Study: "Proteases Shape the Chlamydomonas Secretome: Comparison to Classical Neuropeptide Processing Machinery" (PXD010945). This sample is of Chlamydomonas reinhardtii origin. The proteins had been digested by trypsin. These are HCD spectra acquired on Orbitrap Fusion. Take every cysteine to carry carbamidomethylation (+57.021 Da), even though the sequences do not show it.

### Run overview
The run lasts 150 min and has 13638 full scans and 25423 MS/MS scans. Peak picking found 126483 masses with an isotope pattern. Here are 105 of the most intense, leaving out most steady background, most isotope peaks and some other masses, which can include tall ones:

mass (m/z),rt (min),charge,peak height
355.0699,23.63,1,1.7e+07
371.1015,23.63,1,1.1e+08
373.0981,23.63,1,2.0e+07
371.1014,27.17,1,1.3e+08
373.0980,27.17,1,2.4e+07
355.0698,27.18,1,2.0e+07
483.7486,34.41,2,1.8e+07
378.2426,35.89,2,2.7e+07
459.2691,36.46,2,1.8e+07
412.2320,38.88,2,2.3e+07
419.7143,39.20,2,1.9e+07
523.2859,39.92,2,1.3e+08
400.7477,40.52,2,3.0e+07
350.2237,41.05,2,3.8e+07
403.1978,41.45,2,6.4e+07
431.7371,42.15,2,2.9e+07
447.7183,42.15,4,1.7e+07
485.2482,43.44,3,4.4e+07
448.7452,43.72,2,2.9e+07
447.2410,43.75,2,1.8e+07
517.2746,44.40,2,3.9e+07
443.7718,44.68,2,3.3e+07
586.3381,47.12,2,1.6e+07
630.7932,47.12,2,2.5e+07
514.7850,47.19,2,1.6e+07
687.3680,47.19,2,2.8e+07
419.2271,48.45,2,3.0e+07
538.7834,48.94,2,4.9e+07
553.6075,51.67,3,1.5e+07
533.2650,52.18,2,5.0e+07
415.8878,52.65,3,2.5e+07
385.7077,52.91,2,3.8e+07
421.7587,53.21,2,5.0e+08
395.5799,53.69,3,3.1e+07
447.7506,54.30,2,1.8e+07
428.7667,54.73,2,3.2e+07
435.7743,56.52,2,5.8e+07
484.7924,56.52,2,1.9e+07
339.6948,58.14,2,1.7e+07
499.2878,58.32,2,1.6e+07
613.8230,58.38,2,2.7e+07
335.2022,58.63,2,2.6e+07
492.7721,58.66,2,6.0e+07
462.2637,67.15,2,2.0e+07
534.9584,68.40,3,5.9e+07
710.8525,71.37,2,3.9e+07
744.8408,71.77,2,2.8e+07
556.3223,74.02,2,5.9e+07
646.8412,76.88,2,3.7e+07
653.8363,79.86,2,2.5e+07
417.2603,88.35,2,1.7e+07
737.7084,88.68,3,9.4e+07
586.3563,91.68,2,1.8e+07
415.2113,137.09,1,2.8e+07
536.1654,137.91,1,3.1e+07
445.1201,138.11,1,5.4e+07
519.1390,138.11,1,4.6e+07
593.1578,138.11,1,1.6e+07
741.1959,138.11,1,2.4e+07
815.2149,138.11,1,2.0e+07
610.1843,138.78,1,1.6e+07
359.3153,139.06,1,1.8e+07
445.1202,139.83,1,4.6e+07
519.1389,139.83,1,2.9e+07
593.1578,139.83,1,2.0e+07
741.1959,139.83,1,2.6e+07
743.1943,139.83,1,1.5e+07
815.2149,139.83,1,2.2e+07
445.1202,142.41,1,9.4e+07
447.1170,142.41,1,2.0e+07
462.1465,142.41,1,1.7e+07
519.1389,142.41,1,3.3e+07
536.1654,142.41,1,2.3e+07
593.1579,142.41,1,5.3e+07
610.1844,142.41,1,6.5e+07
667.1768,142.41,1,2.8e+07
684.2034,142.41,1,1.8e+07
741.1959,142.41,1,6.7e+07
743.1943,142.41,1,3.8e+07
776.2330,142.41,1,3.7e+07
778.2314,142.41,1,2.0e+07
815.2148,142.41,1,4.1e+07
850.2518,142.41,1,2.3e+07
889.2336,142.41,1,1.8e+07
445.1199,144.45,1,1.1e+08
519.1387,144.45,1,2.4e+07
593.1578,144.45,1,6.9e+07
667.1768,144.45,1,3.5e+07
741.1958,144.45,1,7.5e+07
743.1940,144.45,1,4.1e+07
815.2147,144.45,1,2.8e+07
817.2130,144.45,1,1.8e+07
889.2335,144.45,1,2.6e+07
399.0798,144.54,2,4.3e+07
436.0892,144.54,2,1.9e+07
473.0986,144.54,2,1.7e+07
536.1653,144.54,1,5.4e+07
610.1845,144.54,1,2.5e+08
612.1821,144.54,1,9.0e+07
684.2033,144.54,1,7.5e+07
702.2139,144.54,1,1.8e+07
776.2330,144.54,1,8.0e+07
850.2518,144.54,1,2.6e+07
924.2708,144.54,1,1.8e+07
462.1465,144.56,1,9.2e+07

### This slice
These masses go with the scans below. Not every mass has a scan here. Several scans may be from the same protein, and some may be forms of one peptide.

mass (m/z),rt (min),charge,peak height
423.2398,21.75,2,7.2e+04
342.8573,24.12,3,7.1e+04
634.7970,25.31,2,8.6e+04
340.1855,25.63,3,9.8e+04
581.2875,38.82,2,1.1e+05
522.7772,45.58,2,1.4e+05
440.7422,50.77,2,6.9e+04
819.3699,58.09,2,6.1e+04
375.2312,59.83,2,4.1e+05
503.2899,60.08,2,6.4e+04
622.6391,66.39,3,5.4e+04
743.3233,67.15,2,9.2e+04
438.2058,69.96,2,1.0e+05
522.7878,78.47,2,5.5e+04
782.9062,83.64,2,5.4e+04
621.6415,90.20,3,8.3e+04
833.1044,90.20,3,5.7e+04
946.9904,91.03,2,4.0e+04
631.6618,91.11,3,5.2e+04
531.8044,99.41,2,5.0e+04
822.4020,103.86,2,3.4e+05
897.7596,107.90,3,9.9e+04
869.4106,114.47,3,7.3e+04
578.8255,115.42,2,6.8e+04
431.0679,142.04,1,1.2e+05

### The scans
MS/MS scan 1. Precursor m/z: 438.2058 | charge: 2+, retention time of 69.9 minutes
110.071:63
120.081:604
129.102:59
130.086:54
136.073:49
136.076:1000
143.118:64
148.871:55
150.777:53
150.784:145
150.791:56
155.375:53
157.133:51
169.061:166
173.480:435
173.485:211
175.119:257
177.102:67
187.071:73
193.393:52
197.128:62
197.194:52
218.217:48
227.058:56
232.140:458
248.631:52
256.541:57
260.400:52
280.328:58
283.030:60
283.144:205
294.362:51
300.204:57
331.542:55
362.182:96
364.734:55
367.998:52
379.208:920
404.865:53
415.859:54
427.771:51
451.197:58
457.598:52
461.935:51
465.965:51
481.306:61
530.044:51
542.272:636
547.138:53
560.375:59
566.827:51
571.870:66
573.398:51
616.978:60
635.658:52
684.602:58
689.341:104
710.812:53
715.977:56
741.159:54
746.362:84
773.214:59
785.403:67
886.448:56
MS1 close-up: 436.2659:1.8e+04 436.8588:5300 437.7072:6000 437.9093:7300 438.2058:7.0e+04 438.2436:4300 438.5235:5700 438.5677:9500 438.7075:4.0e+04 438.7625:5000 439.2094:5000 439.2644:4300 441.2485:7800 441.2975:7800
Potential peptides:
1. EGFYFGR	very high
Protein: Uncharacterized protein (CHLRE_10g466700v5, A8I1T0)
Peak assignments: 120.081 -> F immonium; 136.076 -> Y immonium; 169.061 -> b2-H2O; 175.119 -> y1; 187.071 -> b2; 232.140 -> y2; 362.182 -> y3-NH3; 379.208 -> y3; 542.272 -> y4; 689.341 -> y5; 746.362 -> y6

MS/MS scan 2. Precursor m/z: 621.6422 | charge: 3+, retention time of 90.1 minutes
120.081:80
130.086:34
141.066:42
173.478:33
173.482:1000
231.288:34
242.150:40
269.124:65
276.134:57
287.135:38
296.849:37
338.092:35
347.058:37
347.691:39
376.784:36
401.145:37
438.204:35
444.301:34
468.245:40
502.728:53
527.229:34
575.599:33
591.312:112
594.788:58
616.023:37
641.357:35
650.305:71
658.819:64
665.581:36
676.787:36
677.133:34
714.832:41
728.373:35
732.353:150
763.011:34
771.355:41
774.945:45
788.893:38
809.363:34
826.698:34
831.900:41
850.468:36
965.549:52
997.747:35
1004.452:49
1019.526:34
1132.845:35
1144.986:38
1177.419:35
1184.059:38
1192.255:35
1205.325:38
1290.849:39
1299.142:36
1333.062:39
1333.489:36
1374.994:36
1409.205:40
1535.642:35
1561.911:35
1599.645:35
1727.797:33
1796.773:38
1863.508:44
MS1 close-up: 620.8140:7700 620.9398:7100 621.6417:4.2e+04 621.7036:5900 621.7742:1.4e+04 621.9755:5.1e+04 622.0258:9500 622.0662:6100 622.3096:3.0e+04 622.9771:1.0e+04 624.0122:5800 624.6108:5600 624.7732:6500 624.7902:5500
Potential peptides:
1. GTQLFQAIM[+15.9949]EHPAFEK	high
Protein: GUN4-like domain-containing protein (CHLRE_05g246800v5, A8I5N5)
Peak assignments: 120.081 -> F immonium; 130.086 -> y1-NH3; 141.066 -> b2-H2O; 269.124 -> b3-H2O; 287.135 -> b3; 502.728 -> y8^2; 527.229 -> internal IM[+15.9949]EH; 591.312 -> y5; 594.788 -> y10^2; 650.305 -> y11-NH3^2; 658.819 -> y11^2; 728.373 -> y6; 732.353 -> y12^2; 788.893 -> y13^2; 1004.452 -> y8

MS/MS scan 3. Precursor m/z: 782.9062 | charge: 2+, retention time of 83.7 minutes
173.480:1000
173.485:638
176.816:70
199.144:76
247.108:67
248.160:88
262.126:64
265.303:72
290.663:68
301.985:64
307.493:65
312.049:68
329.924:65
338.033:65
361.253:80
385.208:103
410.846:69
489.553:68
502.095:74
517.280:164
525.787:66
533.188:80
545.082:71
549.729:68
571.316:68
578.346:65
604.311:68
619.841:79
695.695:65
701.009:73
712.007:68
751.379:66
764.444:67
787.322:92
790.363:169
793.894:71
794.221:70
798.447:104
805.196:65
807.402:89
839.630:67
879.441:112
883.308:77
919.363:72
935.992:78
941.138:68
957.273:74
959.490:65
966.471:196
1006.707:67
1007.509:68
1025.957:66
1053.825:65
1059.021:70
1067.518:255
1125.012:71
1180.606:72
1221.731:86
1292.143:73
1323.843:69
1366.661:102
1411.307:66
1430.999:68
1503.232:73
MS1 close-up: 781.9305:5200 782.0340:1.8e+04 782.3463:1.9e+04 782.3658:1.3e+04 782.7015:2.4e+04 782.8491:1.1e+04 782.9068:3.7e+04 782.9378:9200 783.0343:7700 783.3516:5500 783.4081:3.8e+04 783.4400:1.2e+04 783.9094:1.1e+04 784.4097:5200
Potential peptides:
1. VVGEITSGAFSPCLK	very high
Protein: Aminomethyltransferase (CHLRE_03g193750v5, A0A2K3DYI9)
Peak assignments: 199.144 -> b2; 385.208 -> b4; 517.280 -> y4; 604.311 -> y5; 751.379 -> y6; 879.441 -> y8; 966.471 -> y9; 1067.518 -> y10; 1180.606 -> y11; 1366.661 -> y13

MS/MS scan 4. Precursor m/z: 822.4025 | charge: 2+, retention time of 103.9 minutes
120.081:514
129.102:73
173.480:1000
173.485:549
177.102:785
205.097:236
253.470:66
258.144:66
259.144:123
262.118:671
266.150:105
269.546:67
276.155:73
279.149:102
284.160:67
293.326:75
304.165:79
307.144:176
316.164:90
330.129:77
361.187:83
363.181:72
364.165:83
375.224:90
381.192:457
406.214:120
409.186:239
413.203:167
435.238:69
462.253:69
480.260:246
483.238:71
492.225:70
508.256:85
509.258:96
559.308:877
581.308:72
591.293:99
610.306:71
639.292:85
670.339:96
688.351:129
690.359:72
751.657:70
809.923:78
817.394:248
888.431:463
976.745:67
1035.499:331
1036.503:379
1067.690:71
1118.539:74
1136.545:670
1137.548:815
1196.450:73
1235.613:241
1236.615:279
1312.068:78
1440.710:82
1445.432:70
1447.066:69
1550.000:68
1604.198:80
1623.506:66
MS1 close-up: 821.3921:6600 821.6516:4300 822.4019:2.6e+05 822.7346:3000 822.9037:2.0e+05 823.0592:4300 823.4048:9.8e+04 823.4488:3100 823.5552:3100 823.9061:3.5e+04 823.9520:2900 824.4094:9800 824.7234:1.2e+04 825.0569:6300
Potential peptides:
1. GFGFVTFAEEPSVEK	very high
Protein: RRM domain-containing protein (CHLRE_12g560300v5, A0A2K3D5I3)
Peak assignments: 120.081 -> F immonium; 129.102 -> y1-H2O; 177.102 -> a2; 205.097 -> b2; 258.144 -> y2-H2O; 262.118 -> b3; 266.150 -> internal PSV-H2O; 276.155 -> y2; 284.160 -> internal PSV; 304.165 -> internal GFV; 330.129 -> internal AEE; 375.224 -> y3; 381.192 -> a4; 409.186 -> b4; 413.203 -> internal EPSV; 462.253 -> y4; 480.260 -> a5; 508.256 -> b5; 559.308 -> y5; 591.293 -> b6-H2O; 670.339 -> y6-H2O; 688.351 -> y6; 817.394 -> y7; 888.431 -> y8; 1035.499 -> y9; 1036.503 -> y9+i; 1118.539 -> y10-H2O; 1136.545 -> y10; 1137.548 -> y10+i; 1235.613 -> y11; 1236.615 -> y11+i

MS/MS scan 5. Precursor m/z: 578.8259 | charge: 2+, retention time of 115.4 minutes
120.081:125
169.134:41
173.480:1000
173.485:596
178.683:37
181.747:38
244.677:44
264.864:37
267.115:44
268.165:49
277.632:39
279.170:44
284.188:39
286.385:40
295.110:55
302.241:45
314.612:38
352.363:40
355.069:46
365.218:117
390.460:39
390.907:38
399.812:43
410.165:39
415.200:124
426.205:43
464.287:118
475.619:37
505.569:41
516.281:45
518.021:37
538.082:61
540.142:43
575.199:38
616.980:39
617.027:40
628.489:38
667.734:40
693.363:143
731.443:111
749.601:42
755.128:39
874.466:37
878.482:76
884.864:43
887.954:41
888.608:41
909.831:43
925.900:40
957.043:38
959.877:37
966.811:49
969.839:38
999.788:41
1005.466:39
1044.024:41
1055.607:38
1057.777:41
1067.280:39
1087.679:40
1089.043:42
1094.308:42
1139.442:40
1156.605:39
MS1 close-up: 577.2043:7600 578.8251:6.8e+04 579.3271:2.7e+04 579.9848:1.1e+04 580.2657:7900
Potential peptides: no confident match

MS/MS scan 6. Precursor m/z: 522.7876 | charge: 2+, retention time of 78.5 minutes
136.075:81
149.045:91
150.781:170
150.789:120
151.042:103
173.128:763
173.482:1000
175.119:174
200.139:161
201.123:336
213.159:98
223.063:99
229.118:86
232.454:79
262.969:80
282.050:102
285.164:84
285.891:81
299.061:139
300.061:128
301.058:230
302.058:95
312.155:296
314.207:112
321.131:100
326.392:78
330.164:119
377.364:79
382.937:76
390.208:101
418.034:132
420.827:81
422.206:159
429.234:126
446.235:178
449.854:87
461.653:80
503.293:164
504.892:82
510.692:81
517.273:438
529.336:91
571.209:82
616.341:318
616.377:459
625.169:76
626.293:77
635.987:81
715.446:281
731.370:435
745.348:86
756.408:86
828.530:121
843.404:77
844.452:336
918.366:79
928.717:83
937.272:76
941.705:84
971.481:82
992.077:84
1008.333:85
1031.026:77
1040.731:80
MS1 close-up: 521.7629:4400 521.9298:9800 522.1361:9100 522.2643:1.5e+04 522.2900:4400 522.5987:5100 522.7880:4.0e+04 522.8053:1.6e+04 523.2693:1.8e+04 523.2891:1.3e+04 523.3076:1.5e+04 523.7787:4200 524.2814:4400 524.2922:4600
Potential peptides:
1. SLLDVAGVDR	very high
Protein: ATP-dependent Clp protease ATP-binding subunit CLPT3, chloroplastic (CLPT3, A8ID95)
Peak assignments: 173.128 -> a2; 175.119 -> y1; 201.123 -> b2; 314.207 -> b3; 429.234 -> b4; 446.235 -> y4; 517.273 -> y5; 616.341 -> y6; 731.370 -> y7; 844.452 -> y8

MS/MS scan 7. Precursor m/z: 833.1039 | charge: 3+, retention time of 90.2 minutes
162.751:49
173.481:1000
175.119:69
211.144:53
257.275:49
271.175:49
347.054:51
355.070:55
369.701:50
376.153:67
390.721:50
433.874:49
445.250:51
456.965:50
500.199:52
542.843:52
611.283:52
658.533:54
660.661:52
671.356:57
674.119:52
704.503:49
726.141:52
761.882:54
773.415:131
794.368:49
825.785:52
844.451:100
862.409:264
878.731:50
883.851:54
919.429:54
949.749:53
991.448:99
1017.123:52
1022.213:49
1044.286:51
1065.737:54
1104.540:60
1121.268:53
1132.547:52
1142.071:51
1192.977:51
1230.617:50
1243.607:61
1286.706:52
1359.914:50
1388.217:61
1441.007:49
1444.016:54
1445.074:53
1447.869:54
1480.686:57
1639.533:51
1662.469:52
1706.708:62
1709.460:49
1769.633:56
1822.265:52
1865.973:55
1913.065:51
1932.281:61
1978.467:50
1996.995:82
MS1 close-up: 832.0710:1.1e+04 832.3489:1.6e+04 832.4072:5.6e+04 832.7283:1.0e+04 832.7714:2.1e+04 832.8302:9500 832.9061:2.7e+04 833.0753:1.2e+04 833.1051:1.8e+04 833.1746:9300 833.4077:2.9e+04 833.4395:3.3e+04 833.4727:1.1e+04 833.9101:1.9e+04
Potential peptides: unidentified

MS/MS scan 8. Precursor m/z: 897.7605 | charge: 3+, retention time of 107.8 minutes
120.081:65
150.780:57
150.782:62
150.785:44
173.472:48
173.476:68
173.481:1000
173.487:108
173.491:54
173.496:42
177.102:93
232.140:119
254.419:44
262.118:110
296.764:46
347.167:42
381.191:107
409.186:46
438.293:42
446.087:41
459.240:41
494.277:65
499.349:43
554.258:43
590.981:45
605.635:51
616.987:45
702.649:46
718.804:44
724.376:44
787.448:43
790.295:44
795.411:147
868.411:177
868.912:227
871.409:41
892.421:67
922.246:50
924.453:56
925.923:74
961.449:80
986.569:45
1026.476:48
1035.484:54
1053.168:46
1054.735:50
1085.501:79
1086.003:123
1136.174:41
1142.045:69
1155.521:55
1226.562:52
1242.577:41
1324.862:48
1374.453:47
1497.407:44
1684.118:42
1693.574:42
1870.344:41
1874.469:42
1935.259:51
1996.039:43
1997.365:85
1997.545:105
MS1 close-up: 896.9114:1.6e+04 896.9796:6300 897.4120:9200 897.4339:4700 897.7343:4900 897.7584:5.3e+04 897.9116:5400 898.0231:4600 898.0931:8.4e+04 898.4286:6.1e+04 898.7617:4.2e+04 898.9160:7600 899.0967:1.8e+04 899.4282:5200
Potential peptides:
1. GFGFITFADPAAAQAACAEPHTIDGR	high
Protein: RRM domain-containing protein (CHLRE_12g560300v5, A0A2K3D5I3)
Peak assignments: 120.081 -> F immonium; 177.102 -> a2; 232.140 -> y2; 262.118 -> b3; 347.167 -> y3; 381.191 -> a4; 409.186 -> b4; 795.411 -> y7; 868.411 -> y17^2; 868.912 -> y17^2+i; 924.453 -> y8; 925.923 -> y18^2; 961.449 -> y19^2; 1035.484 -> b10-H2O; 1085.501 -> y21^2; 1086.003 -> y21^2+i; 1142.045 -> y22^2; 1155.521 -> y10; 1226.562 -> y11

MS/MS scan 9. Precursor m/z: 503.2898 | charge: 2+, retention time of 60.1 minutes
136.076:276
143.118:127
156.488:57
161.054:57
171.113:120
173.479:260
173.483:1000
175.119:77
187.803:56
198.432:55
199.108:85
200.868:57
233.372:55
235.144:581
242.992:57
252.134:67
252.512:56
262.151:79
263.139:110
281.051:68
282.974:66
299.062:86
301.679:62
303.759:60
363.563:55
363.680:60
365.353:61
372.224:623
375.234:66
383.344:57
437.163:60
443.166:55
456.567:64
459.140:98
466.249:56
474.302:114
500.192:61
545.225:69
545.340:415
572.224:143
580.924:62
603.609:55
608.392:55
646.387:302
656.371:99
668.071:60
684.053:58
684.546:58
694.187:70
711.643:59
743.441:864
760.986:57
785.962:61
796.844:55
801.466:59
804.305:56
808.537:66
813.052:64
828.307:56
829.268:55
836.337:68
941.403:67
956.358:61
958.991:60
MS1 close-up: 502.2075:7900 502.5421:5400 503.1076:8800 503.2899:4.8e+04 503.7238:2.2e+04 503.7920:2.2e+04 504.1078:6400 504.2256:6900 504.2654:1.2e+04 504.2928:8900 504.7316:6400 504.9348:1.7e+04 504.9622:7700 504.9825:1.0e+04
Potential peptides:
1. YVPTAVLSR	very high
Protein: molybdopterin molybdotransferase (CHLRE_06g282150v5, A8J236)
Peak assignments: 136.076 -> Y immonium; 143.118 -> internal AV-CO; 171.113 -> internal AV; 175.119 -> y1; 199.108 -> internal PT; 235.144 -> a2; 262.151 -> y2; 263.139 -> b2; 372.224 -> y7^2; 375.234 -> y3; 474.302 -> y4; 545.340 -> y5; 646.387 -> y6; 743.441 -> y7

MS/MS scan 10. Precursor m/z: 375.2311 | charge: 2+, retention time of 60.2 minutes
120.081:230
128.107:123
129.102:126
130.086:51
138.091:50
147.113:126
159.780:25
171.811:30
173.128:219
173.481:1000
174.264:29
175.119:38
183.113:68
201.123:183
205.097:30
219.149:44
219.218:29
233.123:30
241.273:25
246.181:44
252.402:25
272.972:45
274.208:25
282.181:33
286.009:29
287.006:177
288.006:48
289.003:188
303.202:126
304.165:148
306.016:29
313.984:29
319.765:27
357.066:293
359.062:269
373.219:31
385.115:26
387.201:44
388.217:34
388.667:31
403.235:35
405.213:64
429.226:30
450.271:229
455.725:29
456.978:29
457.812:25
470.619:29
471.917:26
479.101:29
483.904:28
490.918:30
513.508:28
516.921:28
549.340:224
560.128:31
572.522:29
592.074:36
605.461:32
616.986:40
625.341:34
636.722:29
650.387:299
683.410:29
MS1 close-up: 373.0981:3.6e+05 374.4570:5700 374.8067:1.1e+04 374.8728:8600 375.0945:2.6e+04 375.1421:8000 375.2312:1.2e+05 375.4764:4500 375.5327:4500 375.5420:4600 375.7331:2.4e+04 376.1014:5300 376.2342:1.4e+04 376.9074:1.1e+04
Potential peptides:
1. VTVFGVK	very high
Protein: Lumazine-binding domain-containing protein (CHLRE_06g296600v5, A8IPC9)
Peak assignments: 120.081 -> F immonium; 129.102 -> y1-H2O; 130.086 -> y1-NH3; 147.113 -> y1; 173.128 -> a2; 183.113 -> b2-H2O; 201.123 -> b2; 246.181 -> y2; 282.181 -> b3-H2O; 303.202 -> y3; 304.165 -> internal VFG; 403.235 -> internal VFGV; 405.213 -> internal TVFG; 450.271 -> y4; 549.340 -> y5; 650.387 -> y6

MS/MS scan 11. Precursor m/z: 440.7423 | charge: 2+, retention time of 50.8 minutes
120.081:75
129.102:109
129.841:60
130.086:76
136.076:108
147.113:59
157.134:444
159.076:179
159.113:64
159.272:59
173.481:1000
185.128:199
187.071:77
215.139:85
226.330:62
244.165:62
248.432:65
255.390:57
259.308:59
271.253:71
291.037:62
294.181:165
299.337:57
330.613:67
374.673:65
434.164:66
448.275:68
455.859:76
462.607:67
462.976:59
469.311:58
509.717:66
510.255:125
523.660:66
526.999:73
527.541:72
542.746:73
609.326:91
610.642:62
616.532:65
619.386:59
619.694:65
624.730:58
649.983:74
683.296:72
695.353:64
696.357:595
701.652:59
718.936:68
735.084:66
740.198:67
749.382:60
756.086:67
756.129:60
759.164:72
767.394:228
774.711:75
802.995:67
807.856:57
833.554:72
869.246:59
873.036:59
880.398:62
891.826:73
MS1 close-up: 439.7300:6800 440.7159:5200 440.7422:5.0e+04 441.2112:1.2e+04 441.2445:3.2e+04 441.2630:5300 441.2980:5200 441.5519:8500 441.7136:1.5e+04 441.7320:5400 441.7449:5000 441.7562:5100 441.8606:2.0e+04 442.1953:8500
Potential peptides:
1. LASVSEFK	very high
Protein: DEK-C domain-containing protein (CHLRE_07g325722v5, A0A2K3DJD3)
Peak assignments: 120.081 -> F immonium; 129.102 -> y1-H2O; 130.086 -> y1-NH3; 147.113 -> y1; 157.134 -> a2; 185.128 -> b2; 244.165 -> a3; 294.181 -> y2; 510.255 -> y4; 609.326 -> y5; 696.357 -> y6; 749.382 -> y7-H2O; 767.394 -> y7

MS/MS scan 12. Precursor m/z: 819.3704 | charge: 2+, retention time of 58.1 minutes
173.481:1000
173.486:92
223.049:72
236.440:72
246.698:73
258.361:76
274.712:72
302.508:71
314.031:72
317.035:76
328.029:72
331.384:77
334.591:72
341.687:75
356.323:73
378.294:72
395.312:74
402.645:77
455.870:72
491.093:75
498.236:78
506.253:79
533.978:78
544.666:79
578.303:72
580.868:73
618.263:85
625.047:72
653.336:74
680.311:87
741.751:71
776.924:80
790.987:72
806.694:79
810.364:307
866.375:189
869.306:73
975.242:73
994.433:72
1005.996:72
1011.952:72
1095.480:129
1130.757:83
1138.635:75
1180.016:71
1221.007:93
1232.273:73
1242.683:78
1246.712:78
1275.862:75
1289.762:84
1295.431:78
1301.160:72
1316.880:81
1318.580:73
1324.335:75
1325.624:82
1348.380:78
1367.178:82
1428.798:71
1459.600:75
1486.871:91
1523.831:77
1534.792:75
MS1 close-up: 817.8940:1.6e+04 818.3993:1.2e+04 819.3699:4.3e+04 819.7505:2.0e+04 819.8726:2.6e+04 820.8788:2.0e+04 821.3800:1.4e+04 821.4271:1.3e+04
Potential peptides:
1. QIDWTQGENNNYR	high
Protein: GUN4-like domain-containing protein (CHLRE_05g246800v5, A8I5N5)
Peak assignments: 680.311 -> y5; 810.364 -> prec-H2O^2; 866.375 -> y7; 994.433 -> y8; 1095.480 -> y9

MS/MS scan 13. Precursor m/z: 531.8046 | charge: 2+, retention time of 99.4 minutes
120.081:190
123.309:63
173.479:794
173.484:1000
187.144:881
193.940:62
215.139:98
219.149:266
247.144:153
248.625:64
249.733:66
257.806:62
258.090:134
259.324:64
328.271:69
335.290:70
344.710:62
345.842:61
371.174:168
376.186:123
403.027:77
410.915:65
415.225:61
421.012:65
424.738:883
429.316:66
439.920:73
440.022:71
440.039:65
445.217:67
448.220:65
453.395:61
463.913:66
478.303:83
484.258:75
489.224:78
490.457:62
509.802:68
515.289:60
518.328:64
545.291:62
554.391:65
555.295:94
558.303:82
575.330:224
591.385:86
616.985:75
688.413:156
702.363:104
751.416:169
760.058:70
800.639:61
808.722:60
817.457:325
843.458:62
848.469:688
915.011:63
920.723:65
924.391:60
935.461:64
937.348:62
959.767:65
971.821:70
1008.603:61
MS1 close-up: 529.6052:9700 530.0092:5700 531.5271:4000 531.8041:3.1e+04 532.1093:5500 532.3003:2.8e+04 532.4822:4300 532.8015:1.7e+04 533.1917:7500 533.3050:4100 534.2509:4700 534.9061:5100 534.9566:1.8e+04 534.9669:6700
Potential peptides:
1. TLPCLIAFK	high
Protein: Uncharacterized protein (CHLRE_17g717750v5, A8JIF2)
Peak assignments: 120.081 -> F immonium; 187.144 -> a2; 215.139 -> b2; 371.174 -> internal LPC; 424.738 -> y7^2; 478.303 -> y4; 484.258 -> internal LPCL; 555.295 -> internal PCLIA; 591.385 -> y5; 702.363 -> internal PCLIAF; 751.416 -> y6; 848.469 -> y7

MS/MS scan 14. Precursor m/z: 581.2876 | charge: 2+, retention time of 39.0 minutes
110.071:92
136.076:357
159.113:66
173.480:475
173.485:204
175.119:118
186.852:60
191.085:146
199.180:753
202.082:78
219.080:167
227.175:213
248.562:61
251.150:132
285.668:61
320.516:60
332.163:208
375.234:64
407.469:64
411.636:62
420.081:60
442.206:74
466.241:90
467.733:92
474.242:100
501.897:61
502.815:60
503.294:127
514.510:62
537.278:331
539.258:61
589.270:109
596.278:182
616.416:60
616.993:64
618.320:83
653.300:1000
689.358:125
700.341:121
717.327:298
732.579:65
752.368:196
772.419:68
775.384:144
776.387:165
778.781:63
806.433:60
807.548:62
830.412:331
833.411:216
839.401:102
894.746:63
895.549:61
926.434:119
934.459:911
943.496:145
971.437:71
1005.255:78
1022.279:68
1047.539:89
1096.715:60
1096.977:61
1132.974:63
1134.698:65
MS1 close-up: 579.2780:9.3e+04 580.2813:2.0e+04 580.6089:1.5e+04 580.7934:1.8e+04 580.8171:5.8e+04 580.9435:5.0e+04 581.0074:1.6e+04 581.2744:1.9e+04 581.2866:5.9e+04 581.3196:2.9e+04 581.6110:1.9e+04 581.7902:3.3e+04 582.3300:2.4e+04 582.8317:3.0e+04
Potential peptides:
1. M[+15.9949]ALLQDANNR	very high
Protein: Uncharacterized protein (CHLRE_10g466700v5, A8I1T0)
Peak assignments: 175.119 -> y1; 191.085 -> a2; 219.080 -> b2; 332.163 -> b3; 474.242 -> y4; 589.270 -> y5; 717.327 -> y6; 830.412 -> y7; 943.496 -> y8
Further peaks fit a co-eluting peptide: LITGSADQTVR [z=2] - 227.175 -> b2; 375.234 -> y3; 503.294 -> y4; 618.320 -> y5; 689.358 -> y6; 776.387 -> y7; 833.411 -> y8; 934.459 -> y9; 1047.539 -> y10

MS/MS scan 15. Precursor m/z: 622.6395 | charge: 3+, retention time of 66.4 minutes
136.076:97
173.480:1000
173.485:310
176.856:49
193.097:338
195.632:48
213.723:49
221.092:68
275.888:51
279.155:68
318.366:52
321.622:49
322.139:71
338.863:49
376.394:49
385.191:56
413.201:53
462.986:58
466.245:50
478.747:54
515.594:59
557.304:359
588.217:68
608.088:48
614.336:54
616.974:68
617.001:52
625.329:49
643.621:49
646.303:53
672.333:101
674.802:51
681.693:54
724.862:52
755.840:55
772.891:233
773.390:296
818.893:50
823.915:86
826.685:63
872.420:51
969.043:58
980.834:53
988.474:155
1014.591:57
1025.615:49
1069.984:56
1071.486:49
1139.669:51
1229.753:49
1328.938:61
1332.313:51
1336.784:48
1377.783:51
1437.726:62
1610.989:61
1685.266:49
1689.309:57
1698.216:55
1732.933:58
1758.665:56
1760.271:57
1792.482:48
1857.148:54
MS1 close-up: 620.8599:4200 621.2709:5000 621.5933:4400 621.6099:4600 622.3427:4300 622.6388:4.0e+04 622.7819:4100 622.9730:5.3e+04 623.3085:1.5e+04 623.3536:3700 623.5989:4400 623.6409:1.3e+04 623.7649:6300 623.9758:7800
Potential peptides:
1. GYTPFREETLDPANQK	high
Protein: Uncharacterized protein (CHLRE_10g466700v5, A8I1T0)
Peak assignments: 136.076 -> Y immonium; 193.097 -> a2; 221.092 -> b2; 279.155 -> y5^2; 322.139 -> b3; 515.594 -> y13^3; 557.304 -> y5; 646.303 -> b11-H2O^2; 672.333 -> y6; 772.891 -> y13^2; 773.390 -> y13^2+i

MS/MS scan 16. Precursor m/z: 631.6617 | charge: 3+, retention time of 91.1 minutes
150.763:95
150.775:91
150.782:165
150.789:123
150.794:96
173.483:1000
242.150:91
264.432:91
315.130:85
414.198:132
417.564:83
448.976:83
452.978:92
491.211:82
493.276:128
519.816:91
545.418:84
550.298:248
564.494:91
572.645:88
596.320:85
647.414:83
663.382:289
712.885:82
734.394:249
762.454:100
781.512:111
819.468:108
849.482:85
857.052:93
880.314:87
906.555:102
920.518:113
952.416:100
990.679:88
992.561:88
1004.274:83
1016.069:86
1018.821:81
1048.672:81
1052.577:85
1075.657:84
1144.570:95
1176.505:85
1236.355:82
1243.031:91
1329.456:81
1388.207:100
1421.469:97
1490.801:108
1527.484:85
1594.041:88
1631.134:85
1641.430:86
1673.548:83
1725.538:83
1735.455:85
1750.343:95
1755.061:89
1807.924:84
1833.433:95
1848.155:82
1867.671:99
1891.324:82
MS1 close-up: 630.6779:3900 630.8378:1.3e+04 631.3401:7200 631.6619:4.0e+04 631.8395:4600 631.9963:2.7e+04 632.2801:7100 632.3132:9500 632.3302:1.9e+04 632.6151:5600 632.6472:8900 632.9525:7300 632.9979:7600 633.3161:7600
Potential peptides:
1. ADGAAATATTAATGVLGAGFAK	high
Protein: Uncharacterized protein (CHLRE_03g145647v5, A0A2K3DVC5)
Peak assignments: 315.130 -> b4; 493.276 -> y5; 550.298 -> y6; 663.382 -> y7; 762.454 -> y8; 819.468 -> y9; 920.518 -> y10

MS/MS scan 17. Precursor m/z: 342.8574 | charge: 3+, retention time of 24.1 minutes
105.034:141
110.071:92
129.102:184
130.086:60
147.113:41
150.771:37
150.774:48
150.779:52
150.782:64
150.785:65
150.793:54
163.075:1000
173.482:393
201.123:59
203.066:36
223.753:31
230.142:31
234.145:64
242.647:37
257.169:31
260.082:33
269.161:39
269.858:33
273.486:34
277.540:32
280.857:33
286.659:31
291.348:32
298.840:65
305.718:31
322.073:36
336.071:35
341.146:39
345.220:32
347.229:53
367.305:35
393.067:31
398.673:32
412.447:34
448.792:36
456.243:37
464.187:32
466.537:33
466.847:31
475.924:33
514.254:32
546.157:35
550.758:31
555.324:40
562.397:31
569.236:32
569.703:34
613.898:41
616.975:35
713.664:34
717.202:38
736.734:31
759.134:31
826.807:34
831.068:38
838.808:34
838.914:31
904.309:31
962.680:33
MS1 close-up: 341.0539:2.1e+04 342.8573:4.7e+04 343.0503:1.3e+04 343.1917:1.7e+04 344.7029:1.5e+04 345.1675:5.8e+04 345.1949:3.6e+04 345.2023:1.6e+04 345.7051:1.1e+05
Potential peptides:
1. DKDLAHLSK	high
Protein: Aminomethyltransferase (CHLRE_03g193750v5, A0A2K3DYI9)
Peak assignments: 110.071 -> H immonium; 129.102 -> y1-H2O; 130.086 -> y1-NH3; 147.113 -> y1; 234.145 -> y2; 242.647 -> y4^2; 269.161 -> y5-H2O^2; 341.146 -> b3-H2O; 347.229 -> y3; 555.324 -> y5

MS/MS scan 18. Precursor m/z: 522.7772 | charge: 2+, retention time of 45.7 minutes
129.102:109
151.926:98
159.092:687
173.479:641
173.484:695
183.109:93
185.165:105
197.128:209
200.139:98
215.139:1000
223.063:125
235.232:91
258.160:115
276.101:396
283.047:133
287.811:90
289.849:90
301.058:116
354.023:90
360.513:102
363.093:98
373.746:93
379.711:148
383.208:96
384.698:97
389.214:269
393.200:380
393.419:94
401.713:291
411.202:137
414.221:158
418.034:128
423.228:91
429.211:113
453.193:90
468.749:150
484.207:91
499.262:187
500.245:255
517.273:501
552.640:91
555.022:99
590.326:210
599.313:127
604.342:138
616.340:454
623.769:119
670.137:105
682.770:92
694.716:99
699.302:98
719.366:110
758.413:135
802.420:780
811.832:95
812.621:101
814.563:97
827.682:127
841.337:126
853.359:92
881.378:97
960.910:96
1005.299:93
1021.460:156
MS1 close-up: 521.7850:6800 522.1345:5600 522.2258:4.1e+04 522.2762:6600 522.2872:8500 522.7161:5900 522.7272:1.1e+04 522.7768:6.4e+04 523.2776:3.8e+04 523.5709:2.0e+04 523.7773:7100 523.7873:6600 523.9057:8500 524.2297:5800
Potential peptides:
1. EIWVQNQK	high
Protein: GUN4-like domain-containing protein (CHLRE_05g246800v5, A8I5N5)
Peak assignments: 129.102 -> y1-H2O; 159.092 -> W immonium; 215.139 -> a2; 389.214 -> y3; 393.200 -> y6-NH3^2; 401.713 -> y6^2; 411.202 -> b3-H2O; 429.211 -> b3; 499.262 -> y4-H2O; 500.245 -> y4-NH3; 517.273 -> y4; 599.313 -> y5-NH3; 616.340 -> y5; 802.420 -> y6

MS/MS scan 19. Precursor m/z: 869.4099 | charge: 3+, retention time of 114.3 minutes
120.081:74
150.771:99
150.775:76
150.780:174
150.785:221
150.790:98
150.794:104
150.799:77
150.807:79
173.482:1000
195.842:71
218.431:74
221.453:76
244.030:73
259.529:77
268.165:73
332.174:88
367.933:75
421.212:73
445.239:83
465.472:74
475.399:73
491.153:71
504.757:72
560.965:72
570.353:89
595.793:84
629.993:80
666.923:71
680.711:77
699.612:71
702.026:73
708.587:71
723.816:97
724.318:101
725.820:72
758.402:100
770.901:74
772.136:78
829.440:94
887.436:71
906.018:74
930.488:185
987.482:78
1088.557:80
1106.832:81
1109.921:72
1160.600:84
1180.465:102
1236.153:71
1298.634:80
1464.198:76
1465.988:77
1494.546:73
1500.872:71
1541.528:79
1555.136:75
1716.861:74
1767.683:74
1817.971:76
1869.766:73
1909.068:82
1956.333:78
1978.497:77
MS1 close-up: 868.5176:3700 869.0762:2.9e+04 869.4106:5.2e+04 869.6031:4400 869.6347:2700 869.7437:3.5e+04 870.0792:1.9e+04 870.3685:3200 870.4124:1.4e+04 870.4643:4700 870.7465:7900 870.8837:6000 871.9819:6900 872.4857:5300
Potential peptides: not identified
A peptide near this m/z would explain some peaks: YPDVSYADLFQM[+15.9949]ASATAIEASGGPK [z=3] - 445.239 -> y5; 758.402 -> y8; 829.440 -> y9; 930.488 -> y10; 1088.557 -> y12

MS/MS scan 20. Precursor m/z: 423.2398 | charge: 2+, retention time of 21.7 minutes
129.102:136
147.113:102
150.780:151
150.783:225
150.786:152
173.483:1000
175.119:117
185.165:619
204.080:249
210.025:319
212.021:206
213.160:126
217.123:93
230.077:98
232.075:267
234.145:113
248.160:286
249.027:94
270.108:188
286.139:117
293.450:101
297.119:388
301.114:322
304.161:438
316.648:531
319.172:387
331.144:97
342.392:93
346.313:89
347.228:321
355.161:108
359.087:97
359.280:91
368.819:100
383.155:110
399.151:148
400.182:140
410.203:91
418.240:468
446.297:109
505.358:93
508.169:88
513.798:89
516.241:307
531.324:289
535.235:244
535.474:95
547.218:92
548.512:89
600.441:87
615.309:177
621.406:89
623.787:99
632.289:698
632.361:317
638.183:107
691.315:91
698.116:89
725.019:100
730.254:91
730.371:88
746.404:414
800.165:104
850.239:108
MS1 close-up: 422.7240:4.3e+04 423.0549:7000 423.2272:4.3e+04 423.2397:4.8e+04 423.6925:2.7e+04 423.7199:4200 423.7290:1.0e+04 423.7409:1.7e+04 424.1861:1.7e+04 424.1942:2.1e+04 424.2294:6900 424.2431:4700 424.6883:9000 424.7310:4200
Potential peptides:
1. VNDAVVTK	high
Protein: Aminomethyltransferase (CHLRE_03g193750v5, A0A2K3DYI9)
Peak assignments: 129.102 -> y1-H2O; 147.113 -> y1; 248.160 -> y2; 347.228 -> y3; 383.155 -> b4-NH3; 400.182 -> b4; 446.297 -> y4; 632.361 -> y6; 746.404 -> y7

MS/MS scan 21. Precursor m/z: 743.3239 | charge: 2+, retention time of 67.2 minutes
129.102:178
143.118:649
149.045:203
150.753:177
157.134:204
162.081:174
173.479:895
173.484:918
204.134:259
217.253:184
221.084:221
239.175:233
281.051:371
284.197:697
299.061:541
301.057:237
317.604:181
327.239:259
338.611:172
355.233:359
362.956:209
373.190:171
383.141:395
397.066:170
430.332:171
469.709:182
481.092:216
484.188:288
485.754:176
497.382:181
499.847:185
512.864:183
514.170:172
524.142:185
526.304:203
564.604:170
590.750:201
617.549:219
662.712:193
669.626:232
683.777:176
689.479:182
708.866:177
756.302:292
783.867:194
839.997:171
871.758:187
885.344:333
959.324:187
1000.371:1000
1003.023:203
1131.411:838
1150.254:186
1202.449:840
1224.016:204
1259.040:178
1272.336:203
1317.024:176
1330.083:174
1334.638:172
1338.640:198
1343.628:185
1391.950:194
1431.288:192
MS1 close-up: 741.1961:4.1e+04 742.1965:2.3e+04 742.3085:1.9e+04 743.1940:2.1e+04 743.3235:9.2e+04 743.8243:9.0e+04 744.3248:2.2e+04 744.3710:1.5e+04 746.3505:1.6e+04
Potential peptides:
1. LAEMRGGWCYWG	low
Protein: Uncharacterized protein (CHLRE_03g194567v5, A0A2K3DYI6), if the peptide is right
Peak assignments: 157.134 -> a2; 885.344 -> y7

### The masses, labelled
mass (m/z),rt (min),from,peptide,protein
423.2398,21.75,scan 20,VNDAVVTK,Aminomethyltransferase (A0A2K3DYI9)
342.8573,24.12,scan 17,DKDLAHLSK,Aminomethyltransferase (A0A2K3DYI9)
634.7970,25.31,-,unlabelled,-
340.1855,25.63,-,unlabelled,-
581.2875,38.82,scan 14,M[+15.9949]ALLQDANNR,Uncharacterized protein (A8I1T0)
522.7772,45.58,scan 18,EIWVQNQK,GUN4-like domain-containing protein (A8I5N5)
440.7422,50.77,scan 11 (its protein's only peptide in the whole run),LASVSEFK,DEK-C domain-containing protein (A0A2K3DJD3) (rests on one peptide)
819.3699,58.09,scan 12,QIDWTQGENNNYR,GUN4-like domain-containing protein (A8I5N5)
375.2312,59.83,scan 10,VTVFGVK,Lumazine-binding domain-containing protein (A8IPC9)
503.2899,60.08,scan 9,YVPTAVLSR,molybdopterin molybdotransferase (A8J236)
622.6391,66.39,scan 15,GYTPFREETLDPANQK,Uncharacterized protein (A8I1T0)
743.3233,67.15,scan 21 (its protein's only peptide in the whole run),LAEMRGGWCYWG (uncertain),"Uncharacterized protein (A0A2K3DYI6), if the peptide is right (rests on one peptide)"
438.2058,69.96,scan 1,EGFYFGR,Uncharacterized protein (A8I1T0)
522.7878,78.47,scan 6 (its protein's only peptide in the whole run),SLLDVAGVDR,CLPT3 (rests on one peptide)
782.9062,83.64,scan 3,VVGEITSGAFSPCLK,Aminomethyltransferase (A0A2K3DYI9)
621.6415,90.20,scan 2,GTQLFQAIM[+15.9949]EHPAFEK,GUN4-like domain-containing protein (A8I5N5)
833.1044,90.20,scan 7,unlabelled,-
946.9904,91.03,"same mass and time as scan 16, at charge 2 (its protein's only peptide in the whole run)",ADGAAATATTAATGVLGAGFAK,Uncharacterized protein (A0A2K3DVC5) (rests on one peptide)
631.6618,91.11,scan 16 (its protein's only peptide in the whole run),ADGAAATATTAATGVLGAGFAK,Uncharacterized protein (A0A2K3DVC5) (rests on one peptide)
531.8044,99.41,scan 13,TLPCLIAFK,Uncharacterized protein (A8JIF2)
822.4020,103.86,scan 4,GFGFVTFAEEPSVEK,RRM domain-containing protein (A0A2K3D5I3)
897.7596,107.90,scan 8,GFGFITFADPAAAQAACAEPHTIDGR,RRM domain-containing protein (A0A2K3D5I3)
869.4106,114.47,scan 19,unlabelled,-
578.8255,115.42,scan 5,unlabelled,-
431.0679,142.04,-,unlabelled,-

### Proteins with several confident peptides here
- Scans 1, 14 and 15: 3 peptides of Uncharacterized protein (CHLRE_10g466700v5, A8I1T0). These scans cover residues 62-87 and 93-99 of its 331 residues.
- Scans 2, 12 and 18: 3 peptides of GUN4-like domain-containing protein (CHLRE_05g246800v5, A8I5N5). These scans cover residues 171-178, 186-198 and 223-238 of its 260 residues.
- Scans 3, 17 and 20: 3 peptides of Aminomethyltransferase (CHLRE_03g193750v5, A0A2K3DYI9). These scans cover residues 159-167, 354-368 and 395-402 of its 419 residues.
- Scans 4 and 8: 2 peptides of RRM domain-containing protein (CHLRE_12g560300v5, A0A2K3D5I3). These scans cover residues 57-82 and 144-158 of its 307 residues.